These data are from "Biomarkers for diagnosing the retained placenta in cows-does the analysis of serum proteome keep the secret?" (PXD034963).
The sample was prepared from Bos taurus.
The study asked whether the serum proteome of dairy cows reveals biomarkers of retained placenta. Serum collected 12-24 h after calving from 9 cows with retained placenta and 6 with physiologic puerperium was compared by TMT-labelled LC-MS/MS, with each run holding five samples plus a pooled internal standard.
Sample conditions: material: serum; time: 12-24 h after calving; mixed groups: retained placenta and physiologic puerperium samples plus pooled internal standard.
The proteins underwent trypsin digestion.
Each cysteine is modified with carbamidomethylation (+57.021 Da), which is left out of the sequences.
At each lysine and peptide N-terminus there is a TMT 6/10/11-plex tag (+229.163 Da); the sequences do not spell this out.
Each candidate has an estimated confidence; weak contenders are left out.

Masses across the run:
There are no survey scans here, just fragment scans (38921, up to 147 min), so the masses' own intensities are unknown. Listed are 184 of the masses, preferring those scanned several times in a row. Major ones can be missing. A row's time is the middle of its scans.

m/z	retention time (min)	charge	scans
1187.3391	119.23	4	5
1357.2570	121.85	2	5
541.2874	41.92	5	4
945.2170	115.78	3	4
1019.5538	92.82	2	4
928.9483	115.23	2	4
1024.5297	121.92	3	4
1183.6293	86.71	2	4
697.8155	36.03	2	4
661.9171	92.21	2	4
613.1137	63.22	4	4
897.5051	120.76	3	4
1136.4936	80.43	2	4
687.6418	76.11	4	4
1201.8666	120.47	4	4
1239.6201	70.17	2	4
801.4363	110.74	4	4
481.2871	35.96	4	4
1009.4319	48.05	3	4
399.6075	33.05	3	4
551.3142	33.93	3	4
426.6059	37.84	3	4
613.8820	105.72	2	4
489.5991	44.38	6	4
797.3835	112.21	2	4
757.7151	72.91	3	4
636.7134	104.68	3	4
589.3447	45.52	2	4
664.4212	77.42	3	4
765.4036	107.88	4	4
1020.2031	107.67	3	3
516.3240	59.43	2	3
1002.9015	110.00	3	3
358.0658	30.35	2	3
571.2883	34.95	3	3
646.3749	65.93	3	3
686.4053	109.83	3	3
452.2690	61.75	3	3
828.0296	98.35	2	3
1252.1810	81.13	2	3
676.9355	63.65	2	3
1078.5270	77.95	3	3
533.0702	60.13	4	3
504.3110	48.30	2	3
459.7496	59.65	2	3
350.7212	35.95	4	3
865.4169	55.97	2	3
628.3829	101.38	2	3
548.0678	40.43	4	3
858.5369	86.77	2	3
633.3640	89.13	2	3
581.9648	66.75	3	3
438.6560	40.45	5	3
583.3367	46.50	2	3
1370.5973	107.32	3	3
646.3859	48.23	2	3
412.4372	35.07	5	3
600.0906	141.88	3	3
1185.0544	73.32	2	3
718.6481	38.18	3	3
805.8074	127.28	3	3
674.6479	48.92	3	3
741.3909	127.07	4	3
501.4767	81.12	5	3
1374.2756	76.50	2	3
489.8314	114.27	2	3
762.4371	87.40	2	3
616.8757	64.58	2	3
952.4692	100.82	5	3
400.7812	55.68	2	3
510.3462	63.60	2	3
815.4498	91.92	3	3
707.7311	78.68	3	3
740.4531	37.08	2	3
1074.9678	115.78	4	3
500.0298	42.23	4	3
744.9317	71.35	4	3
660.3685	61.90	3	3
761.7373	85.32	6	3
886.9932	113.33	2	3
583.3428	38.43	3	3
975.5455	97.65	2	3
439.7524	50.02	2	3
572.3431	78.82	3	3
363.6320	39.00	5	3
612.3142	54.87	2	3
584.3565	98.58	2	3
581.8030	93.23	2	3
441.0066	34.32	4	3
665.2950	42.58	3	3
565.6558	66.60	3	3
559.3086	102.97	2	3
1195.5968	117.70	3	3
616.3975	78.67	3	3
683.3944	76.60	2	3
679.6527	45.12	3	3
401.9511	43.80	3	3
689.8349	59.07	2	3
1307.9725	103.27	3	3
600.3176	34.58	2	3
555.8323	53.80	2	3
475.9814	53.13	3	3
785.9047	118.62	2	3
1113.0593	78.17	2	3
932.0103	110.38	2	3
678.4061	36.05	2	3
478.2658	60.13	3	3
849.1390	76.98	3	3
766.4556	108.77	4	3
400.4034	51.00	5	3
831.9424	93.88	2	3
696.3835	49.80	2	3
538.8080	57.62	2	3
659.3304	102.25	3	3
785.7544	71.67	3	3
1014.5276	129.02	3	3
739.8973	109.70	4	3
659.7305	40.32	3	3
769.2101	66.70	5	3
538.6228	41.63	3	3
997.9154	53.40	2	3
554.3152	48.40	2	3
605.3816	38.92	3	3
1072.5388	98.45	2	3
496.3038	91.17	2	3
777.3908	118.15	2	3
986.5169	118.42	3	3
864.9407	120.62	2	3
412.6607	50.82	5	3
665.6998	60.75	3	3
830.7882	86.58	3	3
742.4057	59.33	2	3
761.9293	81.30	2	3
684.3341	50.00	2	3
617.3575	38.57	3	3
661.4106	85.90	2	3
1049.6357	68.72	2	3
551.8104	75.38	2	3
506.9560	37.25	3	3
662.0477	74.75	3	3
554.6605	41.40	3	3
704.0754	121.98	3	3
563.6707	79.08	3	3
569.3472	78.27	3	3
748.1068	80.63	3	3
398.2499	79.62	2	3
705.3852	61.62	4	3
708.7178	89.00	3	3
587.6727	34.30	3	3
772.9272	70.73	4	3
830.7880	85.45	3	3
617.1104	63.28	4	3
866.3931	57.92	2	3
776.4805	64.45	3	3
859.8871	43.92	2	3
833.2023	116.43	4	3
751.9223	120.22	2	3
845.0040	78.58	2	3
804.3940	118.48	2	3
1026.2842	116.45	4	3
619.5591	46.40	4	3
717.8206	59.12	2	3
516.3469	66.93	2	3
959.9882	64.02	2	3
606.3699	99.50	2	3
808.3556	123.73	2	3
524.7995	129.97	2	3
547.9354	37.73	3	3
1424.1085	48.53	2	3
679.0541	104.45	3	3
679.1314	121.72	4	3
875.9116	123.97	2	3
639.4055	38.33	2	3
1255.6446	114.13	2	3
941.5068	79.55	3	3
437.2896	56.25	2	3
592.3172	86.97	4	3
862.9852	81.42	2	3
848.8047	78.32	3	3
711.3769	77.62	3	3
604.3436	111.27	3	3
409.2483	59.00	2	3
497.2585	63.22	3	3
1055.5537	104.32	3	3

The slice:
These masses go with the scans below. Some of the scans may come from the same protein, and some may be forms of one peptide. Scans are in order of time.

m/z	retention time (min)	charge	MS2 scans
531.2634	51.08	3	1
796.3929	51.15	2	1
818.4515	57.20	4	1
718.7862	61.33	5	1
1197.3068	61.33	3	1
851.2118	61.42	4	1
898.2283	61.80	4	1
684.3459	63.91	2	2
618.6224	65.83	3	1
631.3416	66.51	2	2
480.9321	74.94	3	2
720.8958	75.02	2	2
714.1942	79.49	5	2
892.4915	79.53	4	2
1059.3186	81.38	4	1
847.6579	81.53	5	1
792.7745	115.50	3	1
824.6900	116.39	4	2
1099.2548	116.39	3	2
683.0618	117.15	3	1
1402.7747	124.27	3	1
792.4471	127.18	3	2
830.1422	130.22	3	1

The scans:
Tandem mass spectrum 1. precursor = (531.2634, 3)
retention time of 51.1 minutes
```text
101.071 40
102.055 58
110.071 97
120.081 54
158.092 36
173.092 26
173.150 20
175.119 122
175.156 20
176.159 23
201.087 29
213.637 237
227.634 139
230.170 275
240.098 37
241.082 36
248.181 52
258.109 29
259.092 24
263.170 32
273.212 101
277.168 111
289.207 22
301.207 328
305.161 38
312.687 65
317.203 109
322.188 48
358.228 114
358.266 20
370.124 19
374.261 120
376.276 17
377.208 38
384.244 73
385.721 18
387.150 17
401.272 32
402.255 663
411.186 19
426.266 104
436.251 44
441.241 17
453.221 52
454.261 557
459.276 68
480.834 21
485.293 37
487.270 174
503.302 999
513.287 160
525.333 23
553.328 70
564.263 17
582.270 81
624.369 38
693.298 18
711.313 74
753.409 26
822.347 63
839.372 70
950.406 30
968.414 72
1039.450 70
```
Proposed peptides:
#1 SHVAEQEEMFR: 0.99
Source protein: Inter-alpha-trypsin inhibitor heavy chain H4 (ITIH4, Q3T052)
What each peak is: b2+ 454.26 | whole tag 230.17 | b2++ 227.63 | y1+ 175.12 | b3++ 277.17 | b1+ 317.20 | a2+ 426.27 | imm H 110.07 | y4+ 582.27 | y5+ 711.31 | y7+ 968.41 | b3+ 553.33 | y8+ 1039.45 | y6+ 839.37 | b4++ 312.69 | y6-NH3+ 822.35 | imm E 102.06 | imm F 120.08 | y2+ 322.19 | b2-H2O+ 436.25 | imm Q 101.07 | b5++ 377.21 | b4+ 624.37 | y2-NH3+ 305.16 | y1-NH3+ 158.09 | y7-H2O+ 950.41 | b5+ 753.41 | a3+ 525.33 | a1+ 289.21 | y6-H2O++ 411.19 | y5-H2O+ 693.30 | y4-H2O+ 564.26 | b6++ 441.24 | int(EQE) 387.15

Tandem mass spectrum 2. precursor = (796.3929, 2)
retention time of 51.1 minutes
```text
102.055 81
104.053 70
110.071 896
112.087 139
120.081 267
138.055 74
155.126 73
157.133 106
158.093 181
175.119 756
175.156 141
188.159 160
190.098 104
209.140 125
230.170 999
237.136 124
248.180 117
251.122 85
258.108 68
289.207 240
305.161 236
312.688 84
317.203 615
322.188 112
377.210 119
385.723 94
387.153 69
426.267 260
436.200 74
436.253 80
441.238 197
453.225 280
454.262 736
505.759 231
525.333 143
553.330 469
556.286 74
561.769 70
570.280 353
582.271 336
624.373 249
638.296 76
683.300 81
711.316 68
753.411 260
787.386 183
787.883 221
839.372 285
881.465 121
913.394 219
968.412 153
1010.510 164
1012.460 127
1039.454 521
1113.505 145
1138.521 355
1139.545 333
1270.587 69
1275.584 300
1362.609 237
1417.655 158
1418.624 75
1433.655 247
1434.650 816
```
Same neutral mass as scan 1, in a different charge state and at about the same time. Shared peaks include scan 1's b6++, y1+, y2+, y4+, y5+, y6+, y7+ and y8+.
Proposed peptides:
#1 SHVAEQEEMFR: 0.99
Source protein: Inter-alpha-trypsin inhibitor heavy chain H4 (ITIH4, Q3T052)
What each peak is: whole tag 230.17 | imm H 110.07 | y1+ 175.12 | b2+ 454.26 | b1+ 317.20 | y8+ 1039.45 | b3+ 553.33 | y9+ 1138.52 | b8++ 570.28 | y4+ 582.27 | b8+ 1139.55 | y10+ 1275.58 | y6+ 839.37 | y3+ 453.23 | imm F 120.08 | b5+ 753.41 | a2+ 426.27 | b4+ 624.37 | a1+ 289.21 | y2-NH3+ 305.16 | b7++ 505.76 | prec-NH3++ 787.88 | b6++ 441.24 | prec-H2O++ 787.39 | y1-NH3+ 158.09 | b7+ 1010.51 | b10+ 1417.66 | y7+ 968.41 | a3+ 525.33 | imm R-NH3 112.09 | int(HV-CO) 209.14 | int(HV) 237.14 | b6+ 881.47 | b5++ 377.21 | y2+ 322.19 | imm E 102.06 | b2-H2O+ 436.25 | y10++ 638.30 | y3-NH3+ 436.20 | imm M 104.05 | b8-NH3++ 561.77 | b9+ 1270.59 | int(EQE) 387.15 | int(EQ) 258.11 | y5+ 711.32

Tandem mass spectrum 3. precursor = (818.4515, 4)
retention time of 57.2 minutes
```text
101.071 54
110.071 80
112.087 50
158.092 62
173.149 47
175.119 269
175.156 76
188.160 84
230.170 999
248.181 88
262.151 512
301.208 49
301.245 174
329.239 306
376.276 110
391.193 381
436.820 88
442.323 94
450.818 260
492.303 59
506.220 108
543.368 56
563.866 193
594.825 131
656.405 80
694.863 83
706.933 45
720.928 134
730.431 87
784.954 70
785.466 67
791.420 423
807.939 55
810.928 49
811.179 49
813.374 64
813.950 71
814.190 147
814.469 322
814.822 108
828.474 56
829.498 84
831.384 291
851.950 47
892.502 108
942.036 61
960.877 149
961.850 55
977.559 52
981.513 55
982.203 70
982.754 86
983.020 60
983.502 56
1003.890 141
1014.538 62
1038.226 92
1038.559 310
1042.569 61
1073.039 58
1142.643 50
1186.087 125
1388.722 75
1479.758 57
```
Proposed peptides:
#1 VITKPEGQEQSQVAEKPVEDESR: 0.99
Source protein: Inter-alpha-trypsin inhibitor heavy chain H4 (ITIH4, Q3T052)
What each peak is: whole tag 230.17 | y2+ 262.15 | y3+ 391.19 | b1+ 329.24 | y7+ 831.38 | y1+ 175.12 | b4++ 450.82 | b6++ 563.87 | a1+ 301.25 | b20+++ 960.88 | prec-NH3++++ 814.19 | b21+++ 1003.89 | b9++ 720.93 | y8++ 594.83 | y19++ 1186.09 | y4+ 506.22 | b12++ 892.50 | b2+ 442.32 | y10++ 694.86 | b8++ 656.41 | y10+ 1388.72 | prec-H2O++++ 813.95 | b10++ 784.95 | y7-H2O+ 813.37 | y1-NH3+ 158.09 | b13++ 942.04 | y17++ 1073.04 | b11++ 828.47 | b3+ 543.37 | y22+++ 981.51 | imm Q 101.07 | b14++ 977.56 | imm R-NH3 112.09 | y13++ 851.95

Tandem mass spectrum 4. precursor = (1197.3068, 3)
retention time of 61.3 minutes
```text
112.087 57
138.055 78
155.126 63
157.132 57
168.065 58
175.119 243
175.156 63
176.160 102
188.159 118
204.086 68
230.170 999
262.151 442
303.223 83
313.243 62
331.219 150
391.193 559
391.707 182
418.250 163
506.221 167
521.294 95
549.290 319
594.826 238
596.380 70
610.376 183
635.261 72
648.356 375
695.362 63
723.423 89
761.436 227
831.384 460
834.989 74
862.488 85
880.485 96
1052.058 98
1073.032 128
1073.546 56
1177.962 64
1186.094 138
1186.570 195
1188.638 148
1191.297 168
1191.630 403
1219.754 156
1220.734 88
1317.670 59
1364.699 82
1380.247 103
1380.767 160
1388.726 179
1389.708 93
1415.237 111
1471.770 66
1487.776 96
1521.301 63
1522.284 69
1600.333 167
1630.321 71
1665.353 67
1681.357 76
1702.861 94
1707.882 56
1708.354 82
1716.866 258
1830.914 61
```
Compared with scan 3, this peptide measures about 319.12 Da heavier. The peaks in common include that scan's y2+, y3+, y4+, y7+, y8++, y10+, y17++ and y19++. Shifted by that mass, divided by the ion's charge: that scan's b1+ to 648.36 (b4+ here), b2+ to 761.44 (b5+ here), b3+ to 862.49 (b6+ here), b4++ to 610.38 (b7++ here), b6++ to 723.42 (b9++ here).
Proposed peptides:
#1 TSMVITKPEGQEQSQVAEKPVEDESR: 0.99
Source protein: Inter-alpha-trypsin inhibitor heavy chain H4 (ITIH4, Q3T052)
What each peak is: whole tag 230.17 | y3+ 391.19 | y7+ 831.38 | y2+ 262.15 | prec-NH3+++ 1191.63 | b4+ 648.36 | b3+ 549.29 | y1+ 175.12 | y8++ 594.83 | b5+ 761.44 | b7++ 610.38 | y10+ 1388.73 | prec-H2O+++ 1191.30 | b23++ 1600.33 | y4+ 506.22 | b2+ 418.25 | b7+ 1219.75 | b1+ 331.22 | y8+ 1188.64 | y19++ 1186.09 | y17++ 1073.03 | y21++ 1415.24 | b19++ 1380.25 | b15++ 1052.06 | y11+ 1487.78 | b12++ 880.49 | a3+ 521.29 | y13+ 1702.86 | b9++ 723.42 | b6+ 862.49 | a1+ 303.22 | y20++ 1364.70 | y5+ 635.26 | y25++ 1630.32 | y22++ 1471.77 | y23++ 1521.30 | y14+ 1830.91 | y9+ 1317.67 | imm R-NH3 112.09

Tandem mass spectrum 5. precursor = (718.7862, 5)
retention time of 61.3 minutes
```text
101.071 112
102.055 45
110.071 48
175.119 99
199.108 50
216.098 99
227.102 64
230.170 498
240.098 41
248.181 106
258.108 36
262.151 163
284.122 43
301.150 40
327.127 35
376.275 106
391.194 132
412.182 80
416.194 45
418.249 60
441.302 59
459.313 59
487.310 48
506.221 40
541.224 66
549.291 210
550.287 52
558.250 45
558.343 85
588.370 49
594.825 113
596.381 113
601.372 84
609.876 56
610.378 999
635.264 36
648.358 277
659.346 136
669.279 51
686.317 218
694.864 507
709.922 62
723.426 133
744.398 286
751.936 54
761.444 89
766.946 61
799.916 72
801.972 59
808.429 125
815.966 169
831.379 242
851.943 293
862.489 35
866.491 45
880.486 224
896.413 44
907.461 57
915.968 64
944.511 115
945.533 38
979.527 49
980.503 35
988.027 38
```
Same neutral mass as scan 4, at another charge and at about the same time. The peaks in common include that scan's b12++, y1+, y2+, y3+, y4+, y5+, y7+ and y8++.
Proposed peptides:
#1 TSMVITKPEGQEQSQVAEKPVEDESR: 0.99
Source protein: Inter-alpha-trypsin inhibitor heavy chain H4 (ITIH4, Q3T052)
What each peak is: b7++ 610.38 | y10++ 694.86 | whole tag 230.17 | y13++ 851.94 | y11++ 744.40 | b4+ 648.36 | y7+ 831.38 | b12++ 880.49 | b3+ 549.29 | b11++ 815.97 | y2+ 262.15 | y9++ 659.35 | b9++ 723.43 | y3+ 391.19 | y12++ 808.43 | b13++ 944.51 | y8++ 594.83 | imm Q 101.07 | y1+ 175.12 | int(QS) 216.10 | b5+ 761.44 | int(AEK) 558.34 | b7-H2O++ 601.37 | int(PEGQ) 412.18 | y12-NH3++ 799.92 | int(PEGQE) 541.22 | int(PE) 227.10 | y14++ 915.97 | b2+ 418.25 | int(TK-H2O) 441.30 | int(TK) 459.31 | y14-NH3++ 907.46 | b10++ 751.94 | int(PEGQEQ) 669.28 | int(PE-CO) 199.11 | b14-NH3++ 979.53 | int(EK) 487.31 | imm E 102.06 | y7++ 416.19 | int(PEG) 284.12 | int(QE-H2O) 240.10 | y4+ 506.22 | b14++ 988.03 | y5+ 635.26 | int(QE) 258.11 | y15++ 980.50 | b6+ 862.49

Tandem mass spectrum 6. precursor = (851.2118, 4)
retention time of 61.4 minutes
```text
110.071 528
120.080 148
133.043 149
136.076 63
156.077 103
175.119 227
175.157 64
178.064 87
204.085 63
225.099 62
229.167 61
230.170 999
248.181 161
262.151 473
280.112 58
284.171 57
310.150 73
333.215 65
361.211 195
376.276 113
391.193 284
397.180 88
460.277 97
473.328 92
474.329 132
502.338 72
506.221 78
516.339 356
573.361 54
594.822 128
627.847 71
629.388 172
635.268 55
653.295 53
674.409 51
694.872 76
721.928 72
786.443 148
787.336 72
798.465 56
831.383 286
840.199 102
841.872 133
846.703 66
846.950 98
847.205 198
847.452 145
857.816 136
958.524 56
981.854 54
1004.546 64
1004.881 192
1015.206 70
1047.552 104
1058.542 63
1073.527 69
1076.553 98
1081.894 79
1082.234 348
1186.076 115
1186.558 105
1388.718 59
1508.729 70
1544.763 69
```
Against scan 3, this peptide measures about 131.04 Da heavier. The peaks in common include scan 3's y2+, y3+, y4+, y7+, y8++, y10+, y10++ and y19++. Moved by the same mass, divided by the ion's charge: that scan's b1+ to 460.28 (b2+ here), b2+ to 573.36 (b3+ here), b3+ to 674.41 (b4+ here), b4++ to 516.34 (b5++ here), b6++ to 629.39 (b7++ here).
Proposed peptides:
#1 MVITKPEGQEQSQVAEKPVEDESR: 0.99
Source protein: Inter-alpha-trypsin inhibitor heavy chain H4 (ITIH4, Q3T052)
What each peak is: whole tag 230.17 | y2+ 262.15 | b5++ 516.34 | y7+ 831.38 | y3+ 391.19 | y1+ 175.12 | prec-NH3++++ M+1 847.21 | b1+ 361.21 | b21+++ M+1 1004.88 | b7++ 629.39 | b10++ 786.44 | prec-NH3++++ M+2 847.45 | b17+++ 857.82 | y8++ 594.82 | y19++ 1186.08 | b22+++ 1047.55 | b23+++ 1076.55 | prec-NH3++++ 846.95 | b2+ 460.28 | y4+ 506.22 | y10++ 694.87 | b9++ 721.93 | prec-H2O++++ 846.70 | a1+ 333.22 | b21+++ 1004.55 | y10+ 1388.72 | y5+ 635.27 | b3+ 573.36 | b4+ 674.41

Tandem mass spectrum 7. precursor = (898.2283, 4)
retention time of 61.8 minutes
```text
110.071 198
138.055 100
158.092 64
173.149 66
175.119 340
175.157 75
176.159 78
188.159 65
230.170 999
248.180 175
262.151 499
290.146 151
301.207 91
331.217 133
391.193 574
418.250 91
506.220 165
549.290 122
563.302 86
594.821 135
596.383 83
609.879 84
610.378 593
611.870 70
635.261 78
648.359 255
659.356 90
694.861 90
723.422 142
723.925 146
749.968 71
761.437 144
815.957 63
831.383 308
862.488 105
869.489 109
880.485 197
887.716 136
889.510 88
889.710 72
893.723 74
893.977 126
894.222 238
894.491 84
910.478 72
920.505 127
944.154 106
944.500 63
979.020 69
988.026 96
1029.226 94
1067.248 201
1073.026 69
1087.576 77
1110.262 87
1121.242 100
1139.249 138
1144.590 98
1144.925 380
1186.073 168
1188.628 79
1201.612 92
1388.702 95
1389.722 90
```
The same neutral mass as scan 5, at another charge and at about the same time. Recurring here: that scan's y2+, y3+, y4+, y5+, y7+, y8++, y9++ and y10++.
Proposed peptides:
#1 TSMVITKPEGQEQSQVAEKPVEDESR: 0.99
Source protein: Inter-alpha-trypsin inhibitor heavy chain H4 (ITIH4, Q3T052)
What each peak is: whole tag 230.17 | b7++ 610.38 | y3+ 391.19 | y2+ 262.15 | y1+ 175.12 | y7+ 831.38 | b4+ 648.36 | prec-NH3++++ M+1 894.22 | b23+++ 1067.25 | b12++ 880.49 | y19++ 1186.07 | y4+ 506.22 | b9++ M+1 723.93 | b5+ 761.44 | b9++ 723.42 | b25+++ 1139.25 | y8++ 594.82 | b1+ 331.22 | b19+++ 920.51 | prec-NH3++++ 893.98 | b3+ 549.29 | b6+ 862.49 | b14++ 988.03 | y10+ 1388.70 | b18++ 1201.61 | b2+ 418.25 | y10++ 694.86 | y9++ 659.36 | b24+++ 1110.26 | y8+ 1188.63 | y5+ 635.26 | prec-H2O++++ 893.72 | y17++ 1073.03 | b14-H2O++ 979.02 | y1-NH3+ 158.09 | b11++ 815.96 | b13++ 944.50

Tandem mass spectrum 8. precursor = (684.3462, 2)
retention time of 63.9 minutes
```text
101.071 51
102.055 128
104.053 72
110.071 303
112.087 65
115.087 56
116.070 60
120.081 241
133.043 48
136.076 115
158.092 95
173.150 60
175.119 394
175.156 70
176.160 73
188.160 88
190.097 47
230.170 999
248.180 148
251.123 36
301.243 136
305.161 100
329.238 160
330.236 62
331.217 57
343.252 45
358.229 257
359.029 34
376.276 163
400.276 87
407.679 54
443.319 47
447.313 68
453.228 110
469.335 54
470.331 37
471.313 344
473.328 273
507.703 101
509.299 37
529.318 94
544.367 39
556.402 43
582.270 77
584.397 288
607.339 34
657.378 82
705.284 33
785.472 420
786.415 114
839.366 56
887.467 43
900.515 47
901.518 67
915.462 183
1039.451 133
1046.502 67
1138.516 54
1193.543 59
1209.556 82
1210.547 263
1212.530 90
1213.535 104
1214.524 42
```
Relative to scan 1, this peptide measures about 224.09 Da lighter. Shared peaks include scan 1's y1+, y4+, y6+ and y8+. Shifted by that mass: that scan's b3+ to 329.24 (b1+ here), b4+ to 400.28 (b2+ here), b5+ to 529.32 (b3+ here).
Proposed peptides:
#1 VAEQEEMFR: 0.99
Source protein: Inter-alpha-trypsin inhibitor heavy chain H4 (ITIH4, Q3T052)
What each peak is: whole tag 230.17 | y1+ 175.12 | imm F 120.08 | b6+ 915.46 | b1+ 329.24 | a1+ 301.24 | y8+ 1039.45 | imm E 102.06 | b5+ 786.42 | y3+ 453.23 | y2-NH3+ 305.16 | y1-NH3+ 158.09 | b3+ 529.32 | b2+ 400.28 | b4+ 657.38 | y4+ 582.27 | imm M 104.05 | b7+ 1046.50 | imm R-NH3 112.09 | y6+ 839.37 | imm Q 101.07 | a6+ 887.47

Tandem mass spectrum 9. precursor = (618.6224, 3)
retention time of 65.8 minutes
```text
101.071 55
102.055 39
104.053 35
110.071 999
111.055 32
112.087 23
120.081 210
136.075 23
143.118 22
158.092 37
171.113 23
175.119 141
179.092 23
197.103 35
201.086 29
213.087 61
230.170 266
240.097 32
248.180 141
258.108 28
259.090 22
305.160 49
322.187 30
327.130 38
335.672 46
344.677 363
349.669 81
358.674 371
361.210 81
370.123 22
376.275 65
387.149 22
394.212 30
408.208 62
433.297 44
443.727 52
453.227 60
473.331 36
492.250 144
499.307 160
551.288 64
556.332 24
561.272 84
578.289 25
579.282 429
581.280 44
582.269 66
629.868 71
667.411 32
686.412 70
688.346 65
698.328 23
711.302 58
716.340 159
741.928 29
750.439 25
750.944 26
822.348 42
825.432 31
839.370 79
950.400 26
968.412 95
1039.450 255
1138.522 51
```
Against scan 2, this peptide measures about 262.07 Da heavier. The peaks in common include scan 2's y1+, y2+, y3+, y4+, y6+, y7+, y8+ and y9+. Moved by the same mass: scan 2's b1+ to 579.28 (b3+ here), b2+ to 716.34 (b4+ here).
Proposed peptides:
#1 MMSHVAEQEEMFR: 0.99
Source protein: Inter-alpha-trypsin inhibitor heavy chain H4 (ITIH4, Q3T052)
What each peak is: imm H 110.07 | b3+ 579.28 | b4++ 358.67 | whole tag 230.17 | y8+ 1039.45 | imm F 120.08 | b4+ 716.34 | b2+ 492.25 | y1+ 175.12 | y7+ 968.41 | b3-H2O+ 561.27 | b4-H2O++ 349.67 | b1+ 361.21 | y6+ 839.37 | y4+ 582.27 | a4+ 688.35 | a3+ 551.29 | b5++ 408.21 | y3+ 453.23 | imm Q 101.07 | b6++ 443.73 | y9+ 1138.52 | y2-NH3+ 305.16 | y6-NH3+ 822.35 | imm E 102.06 | y1-NH3+ 158.09 | imm M 104.05 | int(EQ-H2O) 240.10 | y2+ 322.19 | int(AE) 201.09 | int(EQ) 258.11 | y7-H2O+ 950.40 | imm R-NH3 112.09 | int(VA) 171.11 | b4-H2O+ 698.33 | int(EE) 259.09 | int(VA-CO) 143.12 | int(EQE) 387.15

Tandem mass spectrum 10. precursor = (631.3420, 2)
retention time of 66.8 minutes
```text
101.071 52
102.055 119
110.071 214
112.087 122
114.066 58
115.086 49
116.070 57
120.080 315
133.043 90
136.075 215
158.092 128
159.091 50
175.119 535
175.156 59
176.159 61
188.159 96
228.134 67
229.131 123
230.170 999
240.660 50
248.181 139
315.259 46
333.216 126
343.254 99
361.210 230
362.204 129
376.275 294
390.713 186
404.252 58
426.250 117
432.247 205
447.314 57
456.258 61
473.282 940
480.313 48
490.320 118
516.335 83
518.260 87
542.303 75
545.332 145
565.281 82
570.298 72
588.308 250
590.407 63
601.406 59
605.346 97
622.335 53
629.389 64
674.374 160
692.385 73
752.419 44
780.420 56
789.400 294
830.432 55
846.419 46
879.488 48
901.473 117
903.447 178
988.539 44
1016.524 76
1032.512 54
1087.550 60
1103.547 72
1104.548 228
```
Proposed peptides:
#1 MALEN(+0.98)GGLAR: 0.99
Source protein: Inter-alpha-trypsin inhibitor heavy chain H4 (ITIH4, Q3T052)
What each peak is: whole tag 230.17 | y5+ 473.28 | y1+ 175.12 | b5+ 789.40 | y6+ 588.31 | b1+ 361.21 | b2+ 432.25 | b7+ 903.45 | b4+ 674.37 | b3+ 545.33 | y1-NH3+ 158.09 | a1+ 333.22 | y2-NH3+ 229.13 | imm R-NH3 112.09 | imm E 102.06 | y9+ 901.47 | b8+ 1016.52 | int(GGL) 228.13 | y5-NH3+ 456.26 | a2+ 404.25 | y8+ 830.43 | prec-H2O++ 622.34 | b6+ 846.42

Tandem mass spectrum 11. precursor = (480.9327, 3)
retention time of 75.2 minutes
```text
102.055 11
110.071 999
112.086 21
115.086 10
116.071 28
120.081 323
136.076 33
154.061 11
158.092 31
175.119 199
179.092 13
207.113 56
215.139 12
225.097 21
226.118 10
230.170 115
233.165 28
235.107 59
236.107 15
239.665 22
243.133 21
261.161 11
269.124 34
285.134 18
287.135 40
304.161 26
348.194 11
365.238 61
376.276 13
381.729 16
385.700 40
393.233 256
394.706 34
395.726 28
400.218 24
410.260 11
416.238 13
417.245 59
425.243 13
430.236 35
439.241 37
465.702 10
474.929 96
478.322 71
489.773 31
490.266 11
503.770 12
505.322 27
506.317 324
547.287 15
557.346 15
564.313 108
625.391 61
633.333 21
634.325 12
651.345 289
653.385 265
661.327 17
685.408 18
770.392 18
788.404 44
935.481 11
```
Proposed peptides:
#1 YIFHSFIER: 0.99
Source protein: Inter-alpha-trypsin inhibitor heavy chain H4 (ITIH4, Q3T052)
What each peak is: imm H 110.07 | b2+ 506.32 | imm F 120.08 | y5+ 651.35 | b3+ 653.39 | b1+ 393.23 | y1+ 175.12 | whole tag 230.17 | y4+ 564.31 | prec-H2O+++ 474.93 | a2+ 478.32 | a1+ 365.24 | a3+ 625.39 | int(SF) 235.11 | y3+ 417.25 | int(SF-CO) 207.11 | y6+ 788.40 | y2-NH3+ 287.14 | y6-H2O++ 385.70 | b5++ 439.24 | b5-H2O++ 430.24 | y6++ 394.71 | imm Y 136.08 | y1-NH3+ 158.09 | int(IF-CO) 233.17 | b4++ 395.73 | y2+ 304.16 | y3-NH3+ 400.22 | y5-H2O+ 633.33 | imm R-NH3 112.09 | int(HS) 225.10 | int(IE) 243.13 | int(FH) 285.13 | y6-H2O+ 770.39 | y4-NH3+ 547.29 | int(IE-CO) 215.14 | y5-NH3+ 634.33 | b6-H2O++ 503.77 | imm E 102.06 | int(SFI) 348.19 | int(IF) 261.16

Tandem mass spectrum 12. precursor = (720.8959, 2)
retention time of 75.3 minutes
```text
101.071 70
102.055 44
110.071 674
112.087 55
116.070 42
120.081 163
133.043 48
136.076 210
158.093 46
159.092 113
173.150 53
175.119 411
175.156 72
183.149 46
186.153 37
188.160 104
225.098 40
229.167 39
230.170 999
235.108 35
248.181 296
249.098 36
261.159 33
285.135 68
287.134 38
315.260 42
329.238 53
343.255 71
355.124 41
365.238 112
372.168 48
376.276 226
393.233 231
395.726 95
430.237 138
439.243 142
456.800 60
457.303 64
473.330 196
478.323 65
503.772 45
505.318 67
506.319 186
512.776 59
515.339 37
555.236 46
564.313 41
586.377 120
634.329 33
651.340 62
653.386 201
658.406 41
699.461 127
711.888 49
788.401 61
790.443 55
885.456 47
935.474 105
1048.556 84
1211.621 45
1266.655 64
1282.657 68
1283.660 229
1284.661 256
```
The same neutral mass as scan 11, in a different charge state and at about the same time. The peaks in common include scan 11's b2+, b3+, b4++, b5++, y1+, y4+, y5+ and y6+.
Proposed peptides:
#1 YIFHSFIER: 0.99
Source protein: Inter-alpha-trypsin inhibitor heavy chain H4 (ITIH4, Q3T052)
What each peak is: whole tag 230.17 | imm H 110.07 | y1+ 175.12 | b1+ 393.23 | imm Y 136.08 | b3+ 653.39 | b2+ 506.32 | imm F 120.08 | b5++ 439.24 | b5-H2O++ 430.24 | a1+ 365.24 | y7+ 935.47 | b4++ 395.73 | y8+ 1048.56 | int(FH) 285.14 | a2+ 478.32 | y5+ 651.34 | y6+ 788.40 | b6++ 512.78 | imm R-NH3 112.09 | b4+ 790.44 | prec-H2O++ 711.89 | int(FHS) 372.17 | y1-NH3+ 158.09 | b6-H2O++ 503.77 | imm E 102.06 | y4+ 564.31 | int(HS) 225.10 | y2-NH3+ 287.13 | int(SF) 235.11 | int(IF) 261.16

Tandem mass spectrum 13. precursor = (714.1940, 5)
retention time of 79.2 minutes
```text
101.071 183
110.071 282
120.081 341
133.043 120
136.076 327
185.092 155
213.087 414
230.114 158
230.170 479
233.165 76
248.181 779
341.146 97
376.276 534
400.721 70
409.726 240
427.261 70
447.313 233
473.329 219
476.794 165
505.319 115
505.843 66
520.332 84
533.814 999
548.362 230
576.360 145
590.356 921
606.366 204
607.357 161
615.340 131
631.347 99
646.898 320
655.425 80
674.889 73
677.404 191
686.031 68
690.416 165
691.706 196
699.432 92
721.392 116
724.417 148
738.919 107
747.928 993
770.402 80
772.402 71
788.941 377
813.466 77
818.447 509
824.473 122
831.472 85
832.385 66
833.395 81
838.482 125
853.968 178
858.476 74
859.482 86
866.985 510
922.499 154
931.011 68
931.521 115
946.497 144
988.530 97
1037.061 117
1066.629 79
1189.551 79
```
Proposed peptides:
#1 RPQELVNLLSDPDQGVEVTGHFETAKAR with an M+2 precursor: 0.80
Source protein: Inter-alpha-trypsin inhibitor heavy chain H4 (ITIH4, Q3T052), if the peptide is right
What each peak is: b7++ 533.81 | b11++ 747.93 | b8++ 590.36 | whole tag 230.17 | imm F 120.08 | b9++ 646.90 | imm H 110.07 | imm Q 101.07 | b13++ 853.97 | b6++ 476.79 | b10++ 690.42 | b11-H2O++ 738.92 | int(PDQ) 341.15 | b7+ 1066.63 | b5++ 427.26

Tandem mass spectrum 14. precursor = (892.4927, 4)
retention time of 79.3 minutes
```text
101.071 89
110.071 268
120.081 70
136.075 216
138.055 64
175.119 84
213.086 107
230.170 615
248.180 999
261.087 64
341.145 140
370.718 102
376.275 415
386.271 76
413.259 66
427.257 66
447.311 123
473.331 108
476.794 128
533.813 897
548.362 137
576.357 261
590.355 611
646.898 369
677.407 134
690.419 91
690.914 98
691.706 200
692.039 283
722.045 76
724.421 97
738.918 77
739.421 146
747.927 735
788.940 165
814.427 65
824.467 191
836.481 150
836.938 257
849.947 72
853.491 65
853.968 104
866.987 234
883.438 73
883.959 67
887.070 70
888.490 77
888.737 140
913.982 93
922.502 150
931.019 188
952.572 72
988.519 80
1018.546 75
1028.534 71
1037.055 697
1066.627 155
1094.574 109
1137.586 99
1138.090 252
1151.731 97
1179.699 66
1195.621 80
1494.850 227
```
Proposed peptides:
#1 RPQELVNLLSDPDQGVEVTGHFETAKAR with an M+2 precursor: 0.90
Source protein: Inter-alpha-trypsin inhibitor heavy chain H4 (ITIH4, Q3T052)
What each peak is: b7++ 533.81 | b11++ 747.93 | whole tag 230.17 | b8++ 590.36 | b9++ 646.90 | imm H 110.07 | b11+ 1494.85 | b7+ 1066.63 | b5-NH3+ 836.48 | b11-NH3++ 739.42 | int(PDQ) 341.15 | b6++ 476.79 | b13++ 853.97 | b4++ 370.72 | b10++ 690.42 | imm Q 101.07 | y1+ 175.12 | b11-H2O++ 738.92 | b1+ 386.27 | b6+ 952.57 | imm F 120.08 | b5++ 427.26 | b8+ 1179.70

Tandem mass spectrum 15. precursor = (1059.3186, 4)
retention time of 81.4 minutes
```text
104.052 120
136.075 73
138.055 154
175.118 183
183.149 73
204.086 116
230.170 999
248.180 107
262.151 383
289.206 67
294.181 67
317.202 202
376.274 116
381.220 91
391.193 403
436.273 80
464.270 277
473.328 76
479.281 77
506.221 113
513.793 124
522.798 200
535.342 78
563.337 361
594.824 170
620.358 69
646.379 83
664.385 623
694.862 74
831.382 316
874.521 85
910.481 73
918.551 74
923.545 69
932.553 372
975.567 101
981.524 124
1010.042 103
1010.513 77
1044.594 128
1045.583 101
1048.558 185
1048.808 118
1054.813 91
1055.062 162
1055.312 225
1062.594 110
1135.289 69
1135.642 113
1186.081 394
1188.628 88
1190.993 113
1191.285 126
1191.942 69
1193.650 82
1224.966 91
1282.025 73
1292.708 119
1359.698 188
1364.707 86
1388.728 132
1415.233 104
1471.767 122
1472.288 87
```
Compared with scan 4, this peptide measures about 644.35 Da heavier. Recurring here: scan 4's y4+, y7+, y8++, y10+, y19++, y20++, y21++ and y22++. Moved by the same mass, divided by the ion's charge: that scan's b1+ to 975.57 (b7+ here), b2+ to 1062.59 (b8+ here), b3+ to 1193.65 (b9+ here), b4+ to 1292.71 (b10+ here), b7++ to 932.55 (b13++ here).
Proposed peptides:
#1 SFVTPLTSMVITKPEGQEQSQVAEKPVEDESR: 0.99
Source protein: Inter-alpha-trypsin inhibitor heavy chain H4 (ITIH4, Q3T052)
What each peak is: whole tag 230.17 | b4+ 664.39 | y3+ 391.19 | y19++ 1186.08 | y2+ 262.15 | b13++ 932.55 | b3+ 563.34 | y7+ 831.38 | b2+ 464.27 | prec-NH3++++ M+1 1055.31 | b1+ 317.20 | y1+ 175.12 | y8++ 594.82 | prec-NH3++++ 1055.06 | y10+ 1388.73 | b8-H2O+ 1044.59 | y22+++ 981.52 | y22++ 1471.77 | imm M 104.05 | b10+ 1292.71 | y4+ 506.22 | b8+ 1062.59 | y21++ 1415.23 | b7+ 975.57 | prec-H2O++++ 1054.81 | y20++ 1364.71 | b6+ 874.52 | b4-H2O+ 646.38 | b9+ 1193.65 | a2+ 436.27 | a3+ 535.34 | y10++ 694.86 | b29+++ 1282.03 | b13-H2O++ 923.55 | b25+++ 1135.29 | a1+ 289.21

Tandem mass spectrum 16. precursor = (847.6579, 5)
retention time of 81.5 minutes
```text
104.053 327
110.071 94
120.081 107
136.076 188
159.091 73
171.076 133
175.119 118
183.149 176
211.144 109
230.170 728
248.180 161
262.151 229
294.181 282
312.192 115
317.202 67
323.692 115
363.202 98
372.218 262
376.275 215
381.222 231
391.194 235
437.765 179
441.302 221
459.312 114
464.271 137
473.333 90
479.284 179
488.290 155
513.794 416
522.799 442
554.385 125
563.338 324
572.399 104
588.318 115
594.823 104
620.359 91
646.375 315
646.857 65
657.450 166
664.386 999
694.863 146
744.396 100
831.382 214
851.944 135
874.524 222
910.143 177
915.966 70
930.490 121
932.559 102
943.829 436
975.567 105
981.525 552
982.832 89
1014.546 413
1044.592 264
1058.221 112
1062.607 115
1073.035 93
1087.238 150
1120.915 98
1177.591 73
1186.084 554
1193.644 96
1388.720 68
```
Same neutral mass as scan 15, in a different charge state and at about the same time. Recurring here: scan 15's y2+, y3+, y7+, y8++, y10+, y10++, y19++ and y22+++.
Proposed peptides:
#1 SFVTPLTSMVITKPEGQEQSQVAEKPVEDESR: 0.99
Source protein: Inter-alpha-trypsin inhibitor heavy chain H4 (ITIH4, Q3T052)
What each peak is: b4+ 664.39 | whole tag 230.17 | y19++ 1186.08 | y22+++ 981.53 | y21+++ 943.83 | y23+++ 1014.55 | imm M 104.05 | b3+ 563.34 | b4-H2O+ 646.38 | int(TPL-H2O) 294.18 | b8-H2O+ 1044.59 | y3+ 391.19 | y2+ 262.15 | b6+ 874.52 | int(TK-H2O) 441.30 | y7+ 831.38 | y20+++ 910.14 | int(PL-CO) 183.15 | y25+++ 1087.24 | y10++ 694.86 | b2+ 464.27 | y13++ 851.94 | int(KPV) 554.39 | y1+ 175.12 | b8+ 1062.61 | int(TPL) 312.19 | int(TK) 459.31 | y24+++ 1058.22 | int(PL) 211.14 | imm F 120.08 | b7+ 975.57 | int(ITK) 572.40 | y8++ 594.82 | b13++ 932.56 | y11++ 744.40 | y26+++ 1120.92 | b9+ 1193.64 | y17++ 1073.04 | y14++ 915.97 | y10+ 1388.72 | b1+ 317.20

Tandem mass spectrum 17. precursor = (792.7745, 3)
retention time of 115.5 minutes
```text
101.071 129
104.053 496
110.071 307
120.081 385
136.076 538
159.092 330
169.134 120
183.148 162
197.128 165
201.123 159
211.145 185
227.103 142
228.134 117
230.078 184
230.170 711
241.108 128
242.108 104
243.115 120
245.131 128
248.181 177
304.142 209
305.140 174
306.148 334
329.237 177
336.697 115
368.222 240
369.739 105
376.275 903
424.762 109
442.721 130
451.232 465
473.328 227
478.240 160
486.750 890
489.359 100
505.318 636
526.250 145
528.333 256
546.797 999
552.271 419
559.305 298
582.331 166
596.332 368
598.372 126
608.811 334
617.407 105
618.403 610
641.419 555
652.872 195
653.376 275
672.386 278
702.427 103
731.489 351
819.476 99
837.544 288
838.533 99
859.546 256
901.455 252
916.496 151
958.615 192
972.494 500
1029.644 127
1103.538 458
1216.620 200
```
Proposed peptides:
#1 GGTNINDAMLMAVQLLEK: 0.99
Source protein: Inter-alpha-trypsin inhibitor heavy chain H4 (ITIH4, Q3T052)
What each peak is: y1+ 376.28 | whole tag 230.17 | y2+ 505.32 | y3+ 618.40 | b8+ 972.49 | imm M 104.05 | b9+ 1103.54 | y4+ 731.49 | b4+ 559.31 | b5+ 672.39 | y5+ 859.55 | b7+ 901.46 | b10+ 1216.62 | y6+ 958.62 | imm Q 101.07 | y7+ 1029.64

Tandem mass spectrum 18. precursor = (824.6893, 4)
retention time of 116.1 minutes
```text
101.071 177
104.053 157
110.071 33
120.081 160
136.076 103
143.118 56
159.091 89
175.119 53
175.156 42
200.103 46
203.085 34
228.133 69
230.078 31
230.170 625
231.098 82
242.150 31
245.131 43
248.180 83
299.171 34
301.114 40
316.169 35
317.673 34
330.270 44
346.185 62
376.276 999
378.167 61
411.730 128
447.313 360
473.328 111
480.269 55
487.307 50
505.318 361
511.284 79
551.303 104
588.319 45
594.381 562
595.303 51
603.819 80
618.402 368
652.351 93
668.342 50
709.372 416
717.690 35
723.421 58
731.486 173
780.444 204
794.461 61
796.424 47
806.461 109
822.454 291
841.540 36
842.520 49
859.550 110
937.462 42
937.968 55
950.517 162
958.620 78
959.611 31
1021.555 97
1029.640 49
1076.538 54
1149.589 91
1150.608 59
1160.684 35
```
Relative to scan 17, this peptide measures about 919.43 Da heavier. Shared peaks include scan 17's y1+, y2+, y3+, y4+, y5+, y6+ and y7+.
Proposed peptides:
#1 SYATGIQAQGGTNINDAMLMAVQLLEK: 0.99
Source protein: Inter-alpha-trypsin inhibitor heavy chain H4 (ITIH4, Q3T052)
What each peak is: y1+ 376.28 | whole tag 230.17 | b5+ 709.37 | y3+ 618.40 | y2+ 505.32 | b6+ 822.45 | imm Q 101.07 | y4+ 731.49 | b7+ 950.52 | imm M 104.05 | y5+ 859.55 | b3+ 551.30 | imm Y 136.08 | b8+ 1021.56 | b4+ 652.35 | y6+ 958.62 | int(NI) 228.13 | a6+ 794.46 | b2+ 480.27 | y2-H2O+ 487.31 | y5-NH3+ 842.52 | y7+ 1029.64 | int(QA) 200.10 | int(ML) 245.13 | int(NDA) 301.11 | y5-H2O+ 841.54 | y8+ 1160.68 | int(AML) 316.17 | int(GIQ) 299.17 | int(AM) 203.09 | int(IQ) 242.15 | int(ND) 230.08

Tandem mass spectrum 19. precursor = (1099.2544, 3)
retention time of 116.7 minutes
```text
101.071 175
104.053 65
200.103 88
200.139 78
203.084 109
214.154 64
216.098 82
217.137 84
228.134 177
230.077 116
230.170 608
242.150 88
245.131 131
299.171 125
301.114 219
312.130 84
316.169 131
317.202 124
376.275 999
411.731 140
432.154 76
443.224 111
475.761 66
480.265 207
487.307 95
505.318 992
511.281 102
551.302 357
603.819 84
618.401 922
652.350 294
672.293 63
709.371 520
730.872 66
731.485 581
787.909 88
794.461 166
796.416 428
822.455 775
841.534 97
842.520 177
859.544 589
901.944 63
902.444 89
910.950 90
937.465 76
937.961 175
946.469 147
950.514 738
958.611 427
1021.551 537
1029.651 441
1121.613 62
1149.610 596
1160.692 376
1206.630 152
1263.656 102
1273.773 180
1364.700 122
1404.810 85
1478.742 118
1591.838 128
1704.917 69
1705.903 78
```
Same neutral mass as scan 18, at another charge. Shared peaks include scan 18's y1+, y2+, y3+, y4+, y5+, y6+, y7+ and y8+.
Proposed peptides:
#1 SYATGIQAQGGTNINDAMLMAVQLLEK: 0.99
Source protein: Inter-alpha-trypsin inhibitor heavy chain H4 (ITIH4, Q3T052)
What each peak is: y1+ 376.28 | y2+ 505.32 | y3+ 618.40 | b6+ 822.46 | b7+ 950.51 | whole tag 230.17 | b9+ 1149.61 | y5+ 859.54 | y4+ 731.49 | b8+ 1021.55 | b5+ 709.37 | y7+ 1029.65 | y6+ 958.61 | y8+ 1160.69 | b3+ 551.30 | b4+ 652.35 | int(NDA) 301.11 | b2+ 480.27 | y9+ 1273.77 | y5-NH3+ 842.52 | int(NI) 228.13 | imm Q 101.07 | a6+ 794.46 | b10+ 1206.63 | int(AML) 316.17 | int(ML) 245.13 | b14+ 1591.84 | int(GIQ) 299.17 | b1+ 317.20 | b12+ 1364.70 | b13+ 1478.74 | int(ND) 230.08 | int(TNIN) 443.22 | int(AM) 203.08 | b11+ 1263.66 | y5-H2O+ 841.53 | y2-H2O+ 487.31 | int(IQ) 242.15 | int(QA) 200.10 | y10+ 1404.81 | int(ML-CO) 217.14 | int(TN) 216.10 | int(NI-CO) 200.14 | int(NDAM) 432.15 | y13+ 1704.92 | imm M 104.05 | int(IQ-CO) 214.15 | a9+ 1121.61

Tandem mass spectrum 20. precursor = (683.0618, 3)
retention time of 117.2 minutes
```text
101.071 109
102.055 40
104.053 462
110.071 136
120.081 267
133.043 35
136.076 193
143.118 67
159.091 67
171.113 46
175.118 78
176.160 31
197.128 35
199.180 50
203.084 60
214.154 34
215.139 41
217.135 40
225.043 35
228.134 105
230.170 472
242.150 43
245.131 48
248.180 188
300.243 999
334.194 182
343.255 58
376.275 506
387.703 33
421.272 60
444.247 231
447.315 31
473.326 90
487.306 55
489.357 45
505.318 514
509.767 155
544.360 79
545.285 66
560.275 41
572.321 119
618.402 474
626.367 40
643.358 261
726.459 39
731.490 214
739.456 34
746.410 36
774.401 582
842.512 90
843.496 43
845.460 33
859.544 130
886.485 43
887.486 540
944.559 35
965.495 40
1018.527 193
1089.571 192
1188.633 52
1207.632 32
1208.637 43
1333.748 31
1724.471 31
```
Relative to scan 17, this peptide measures about 329.14 Da lighter. Recurring here: scan 17's y1+, y2+, y3+, y4+ and y5+. Shifted by that mass: that scan's b5+ to 343.26 (b1+ here), b7+ to 572.32 (b3+ here), b8+ to 643.36 (b4+ here), b9+ to 774.40 (b5+ here), b10+ to 887.49 (b6+ here).
Proposed peptides:
#1 INDAMLMAVQLLEK: 0.99
Source protein: Inter-alpha-trypsin inhibitor heavy chain H4 (ITIH4, Q3T052)
What each peak is: b5+ 774.40 | b6+ 887.49 | y2+ 505.32 | y1+ 376.28 | y3+ 618.40 | whole tag 230.17 | imm M 104.05 | b4+ 643.36 | y4+ 731.49 | b7+ 1018.53 | b8+ 1089.57 | y5+ 859.54 | b3+ 572.32 | imm Q 101.07 | int(VQ) 228.13 | y5-NH3+ 842.51 | int(AV-CO) 143.12 | y5-H2O++ 421.27 | int(AM) 203.08 | b1+ 343.26 | y2-H2O+ 487.31 | b9+ 1188.63 | int(ML) 245.13 | int(AV) 171.11 | int(QL) 242.15 | int(ML-CO) 217.14 | imm E 102.06 | a5+ 746.41 | int(QL-CO) 214.15

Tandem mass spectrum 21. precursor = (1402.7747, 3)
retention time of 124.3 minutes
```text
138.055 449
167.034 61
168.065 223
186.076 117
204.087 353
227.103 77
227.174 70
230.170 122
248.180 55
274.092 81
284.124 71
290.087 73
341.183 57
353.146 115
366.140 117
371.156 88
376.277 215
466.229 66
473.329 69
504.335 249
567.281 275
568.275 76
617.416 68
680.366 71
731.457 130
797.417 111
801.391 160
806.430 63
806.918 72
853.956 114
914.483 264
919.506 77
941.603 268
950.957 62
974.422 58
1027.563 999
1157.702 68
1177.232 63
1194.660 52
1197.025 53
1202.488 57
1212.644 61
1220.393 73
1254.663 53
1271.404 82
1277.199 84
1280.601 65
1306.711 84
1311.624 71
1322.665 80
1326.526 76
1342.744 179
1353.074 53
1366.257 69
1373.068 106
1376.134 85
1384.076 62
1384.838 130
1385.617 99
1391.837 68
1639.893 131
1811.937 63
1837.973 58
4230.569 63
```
Proposed peptides:
#1 ANQEELLPEGSITLIILLTDGDPTVGETNPLNIQK with an M+2 precursor: 0.90
Source protein: Inter-alpha-trypsin inhibitor heavy chain H4 (ITIH4, Q3T052)
What each peak is: b7+ 1027.56 | y6+ 941.60 | b6+ 914.48 | y2+ 504.34 | y1+ 376.28 | y10+ 1342.74 | b5+ 801.39 | y13+ 1639.89 | y4+ 731.46 | whole tag 230.17 | int(PEGS) 371.16 | int(PEG) 284.12 | y3+ 617.42 | y15+ 1811.94

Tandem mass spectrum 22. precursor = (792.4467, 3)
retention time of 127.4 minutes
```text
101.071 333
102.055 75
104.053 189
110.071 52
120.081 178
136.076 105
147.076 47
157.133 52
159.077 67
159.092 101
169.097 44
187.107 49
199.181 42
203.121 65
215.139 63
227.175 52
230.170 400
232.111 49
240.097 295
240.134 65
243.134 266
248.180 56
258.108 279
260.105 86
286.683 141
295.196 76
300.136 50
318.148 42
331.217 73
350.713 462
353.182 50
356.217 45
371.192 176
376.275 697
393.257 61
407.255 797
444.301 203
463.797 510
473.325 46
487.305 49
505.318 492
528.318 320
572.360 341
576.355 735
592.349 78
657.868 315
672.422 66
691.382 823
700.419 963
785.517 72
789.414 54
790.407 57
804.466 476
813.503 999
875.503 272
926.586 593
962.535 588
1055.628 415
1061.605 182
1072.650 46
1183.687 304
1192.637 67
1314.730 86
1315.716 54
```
Proposed peptides:
#1 TIQQLLEQMVSALDAEK: 0.99
Source protein: Inter-alpha-trypsin inhibitor heavy chain H4 (ITIH4, Q3T052)
What each peak is: b5+ 813.50 | b4+ 700.42 | y4+ 691.38 | y3+ 576.36 | y1+ 376.28 | b6+ 926.59 | y7+ 962.54 | y2+ 505.32 | y5+ 804.47 | b7+ 1055.63 | whole tag 230.17 | b3+ 572.36 | imm Q 101.07 | b8+ 1183.69 | int(EQ-H2O) 240.10 | int(EQ) 258.11 | y6+ 875.50 | int(LE) 243.13 | b2+ 444.30 | imm M 104.05 | y8+ 1061.61 | int(LEQ) 371.19 | b9+ 1314.73 | int(QM) 260.11 | imm E 102.06 | b1+ 331.22 | int(SA) 159.08 | y9+ 1192.64 | a4+ 672.42 | int(LE-CO) 215.14 | int(LL) 227.18 | int(LEQ-H2O) 353.18 | int(MVS-H2O) 300.14 | int(VS) 187.11 | int(QM-CO) 232.11 | y2-H2O+ 487.31 | int(LLE) 356.22 | int(VS-H2O) 169.10 | int(LL-CO) 199.18 | int(MVS) 318.15

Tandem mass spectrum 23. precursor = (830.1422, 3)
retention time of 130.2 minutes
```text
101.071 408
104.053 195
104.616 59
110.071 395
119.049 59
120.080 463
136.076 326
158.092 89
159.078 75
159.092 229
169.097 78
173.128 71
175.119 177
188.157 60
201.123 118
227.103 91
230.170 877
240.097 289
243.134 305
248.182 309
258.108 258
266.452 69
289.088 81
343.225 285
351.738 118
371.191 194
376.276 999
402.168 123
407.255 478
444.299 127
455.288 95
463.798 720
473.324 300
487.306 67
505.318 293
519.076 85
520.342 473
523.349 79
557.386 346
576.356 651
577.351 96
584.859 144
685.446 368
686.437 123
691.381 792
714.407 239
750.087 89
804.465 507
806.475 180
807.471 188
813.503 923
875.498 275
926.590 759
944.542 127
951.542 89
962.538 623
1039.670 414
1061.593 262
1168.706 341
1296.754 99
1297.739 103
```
Against scan 22, the neutral mass is about 113.09 Da heavier. Recurring here: that scan's y1+, y2+, y3+, y4+, y5+, y6+, y7+ and y8+. Moved by the same mass: scan 22's b1+ to 444.30 (b2+ here), b2+ to 557.39 (b3+ here), b3+ to 685.45 (b4+ here), b4+ to 813.50 (b5+ here), b5+ to 926.59 (b6+ here).
Proposed peptides:
#1 LTIQQLLEQMVSALDAEK: 0.99
Source protein: Inter-alpha-trypsin inhibitor heavy chain H4 (ITIH4, Q3T052)
What each peak is: y1+ 376.28 | b5+ 813.50 | whole tag 230.17 | y4+ 691.38 | b6+ 926.59 | y3+ 576.36 | y7+ 962.54 | y5+ 804.47 | b7+ 1039.67 | imm Q 101.07 | b4+ 685.45 | b3+ 557.39 | b8+ 1168.71 | int(LE) 243.13 | y2+ 505.32 | int(EQ-H2O) 240.10 | y6+ 875.50 | y8+ 1061.59 | int(EQ) 258.11 | imm M 104.05 | int(LEQ) 371.19 | b2+ 444.30 | b9+ 1296.75 | int(SA) 159.08 | y2-H2O+ 487.31

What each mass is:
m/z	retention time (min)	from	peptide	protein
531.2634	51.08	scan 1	SHVAEQEEMFR	ITIH4
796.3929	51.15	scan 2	SHVAEQEEMFR	ITIH4
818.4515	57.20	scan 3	VITKPEGQEQSQVAEKPVEDESR	ITIH4
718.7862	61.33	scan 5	TSMVITKPEGQEQSQVAEKPVEDESR	ITIH4
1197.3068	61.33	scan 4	TSMVITKPEGQEQSQVAEKPVEDESR	ITIH4
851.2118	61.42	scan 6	MVITKPEGQEQSQVAEKPVEDESR	ITIH4
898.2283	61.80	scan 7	TSMVITKPEGQEQSQVAEKPVEDESR	ITIH4
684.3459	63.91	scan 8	VAEQEEMFR	ITIH4
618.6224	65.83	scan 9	MMSHVAEQEEMFR	ITIH4
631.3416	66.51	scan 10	MALEN(+0.98)GGLAR	ITIH4
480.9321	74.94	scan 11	YIFHSFIER	ITIH4
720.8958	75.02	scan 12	YIFHSFIER	ITIH4
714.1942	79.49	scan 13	RPQELVNLLSDPDQGVEVTGHFETAKAR with an M+2 precursor (uncertain)	ITIH4, if the peptide is right
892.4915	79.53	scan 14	RPQELVNLLSDPDQGVEVTGHFETAKAR with an M+2 precursor	ITIH4
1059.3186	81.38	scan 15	SFVTPLTSMVITKPEGQEQSQVAEKPVEDESR	ITIH4
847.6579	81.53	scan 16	SFVTPLTSMVITKPEGQEQSQVAEKPVEDESR	ITIH4
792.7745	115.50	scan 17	GGTNINDAMLMAVQLLEK	ITIH4
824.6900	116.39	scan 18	SYATGIQAQGGTNINDAMLMAVQLLEK	ITIH4
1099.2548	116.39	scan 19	SYATGIQAQGGTNINDAMLMAVQLLEK	ITIH4
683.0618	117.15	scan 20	INDAMLMAVQLLEK	ITIH4
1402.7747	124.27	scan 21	ANQEELLPEGSITLIILLTDGDPTVGETNPLNIQK with an M+2 precursor	ITIH4
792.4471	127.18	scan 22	TIQQLLEQMVSALDAEK	ITIH4
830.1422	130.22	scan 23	LTIQQLLEQMVSALDAEK	ITIH4

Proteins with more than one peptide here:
- Scans 1, 2, 3, 4, 5, 6, 7, 8, 9, 10, 11, 12, 14, 15, 16, 17, 18, 19, 20, 21, 22 and 23: 16 peptides of Inter-alpha-trypsin inhibitor heavy chain H4 (ITIH4, Q3T052). These scans cover residues 340-401, 430-439, 523-535, 539-547, 552-569, 584-615 and 738-765 of its 916 residues. Scan 13 may belong here too.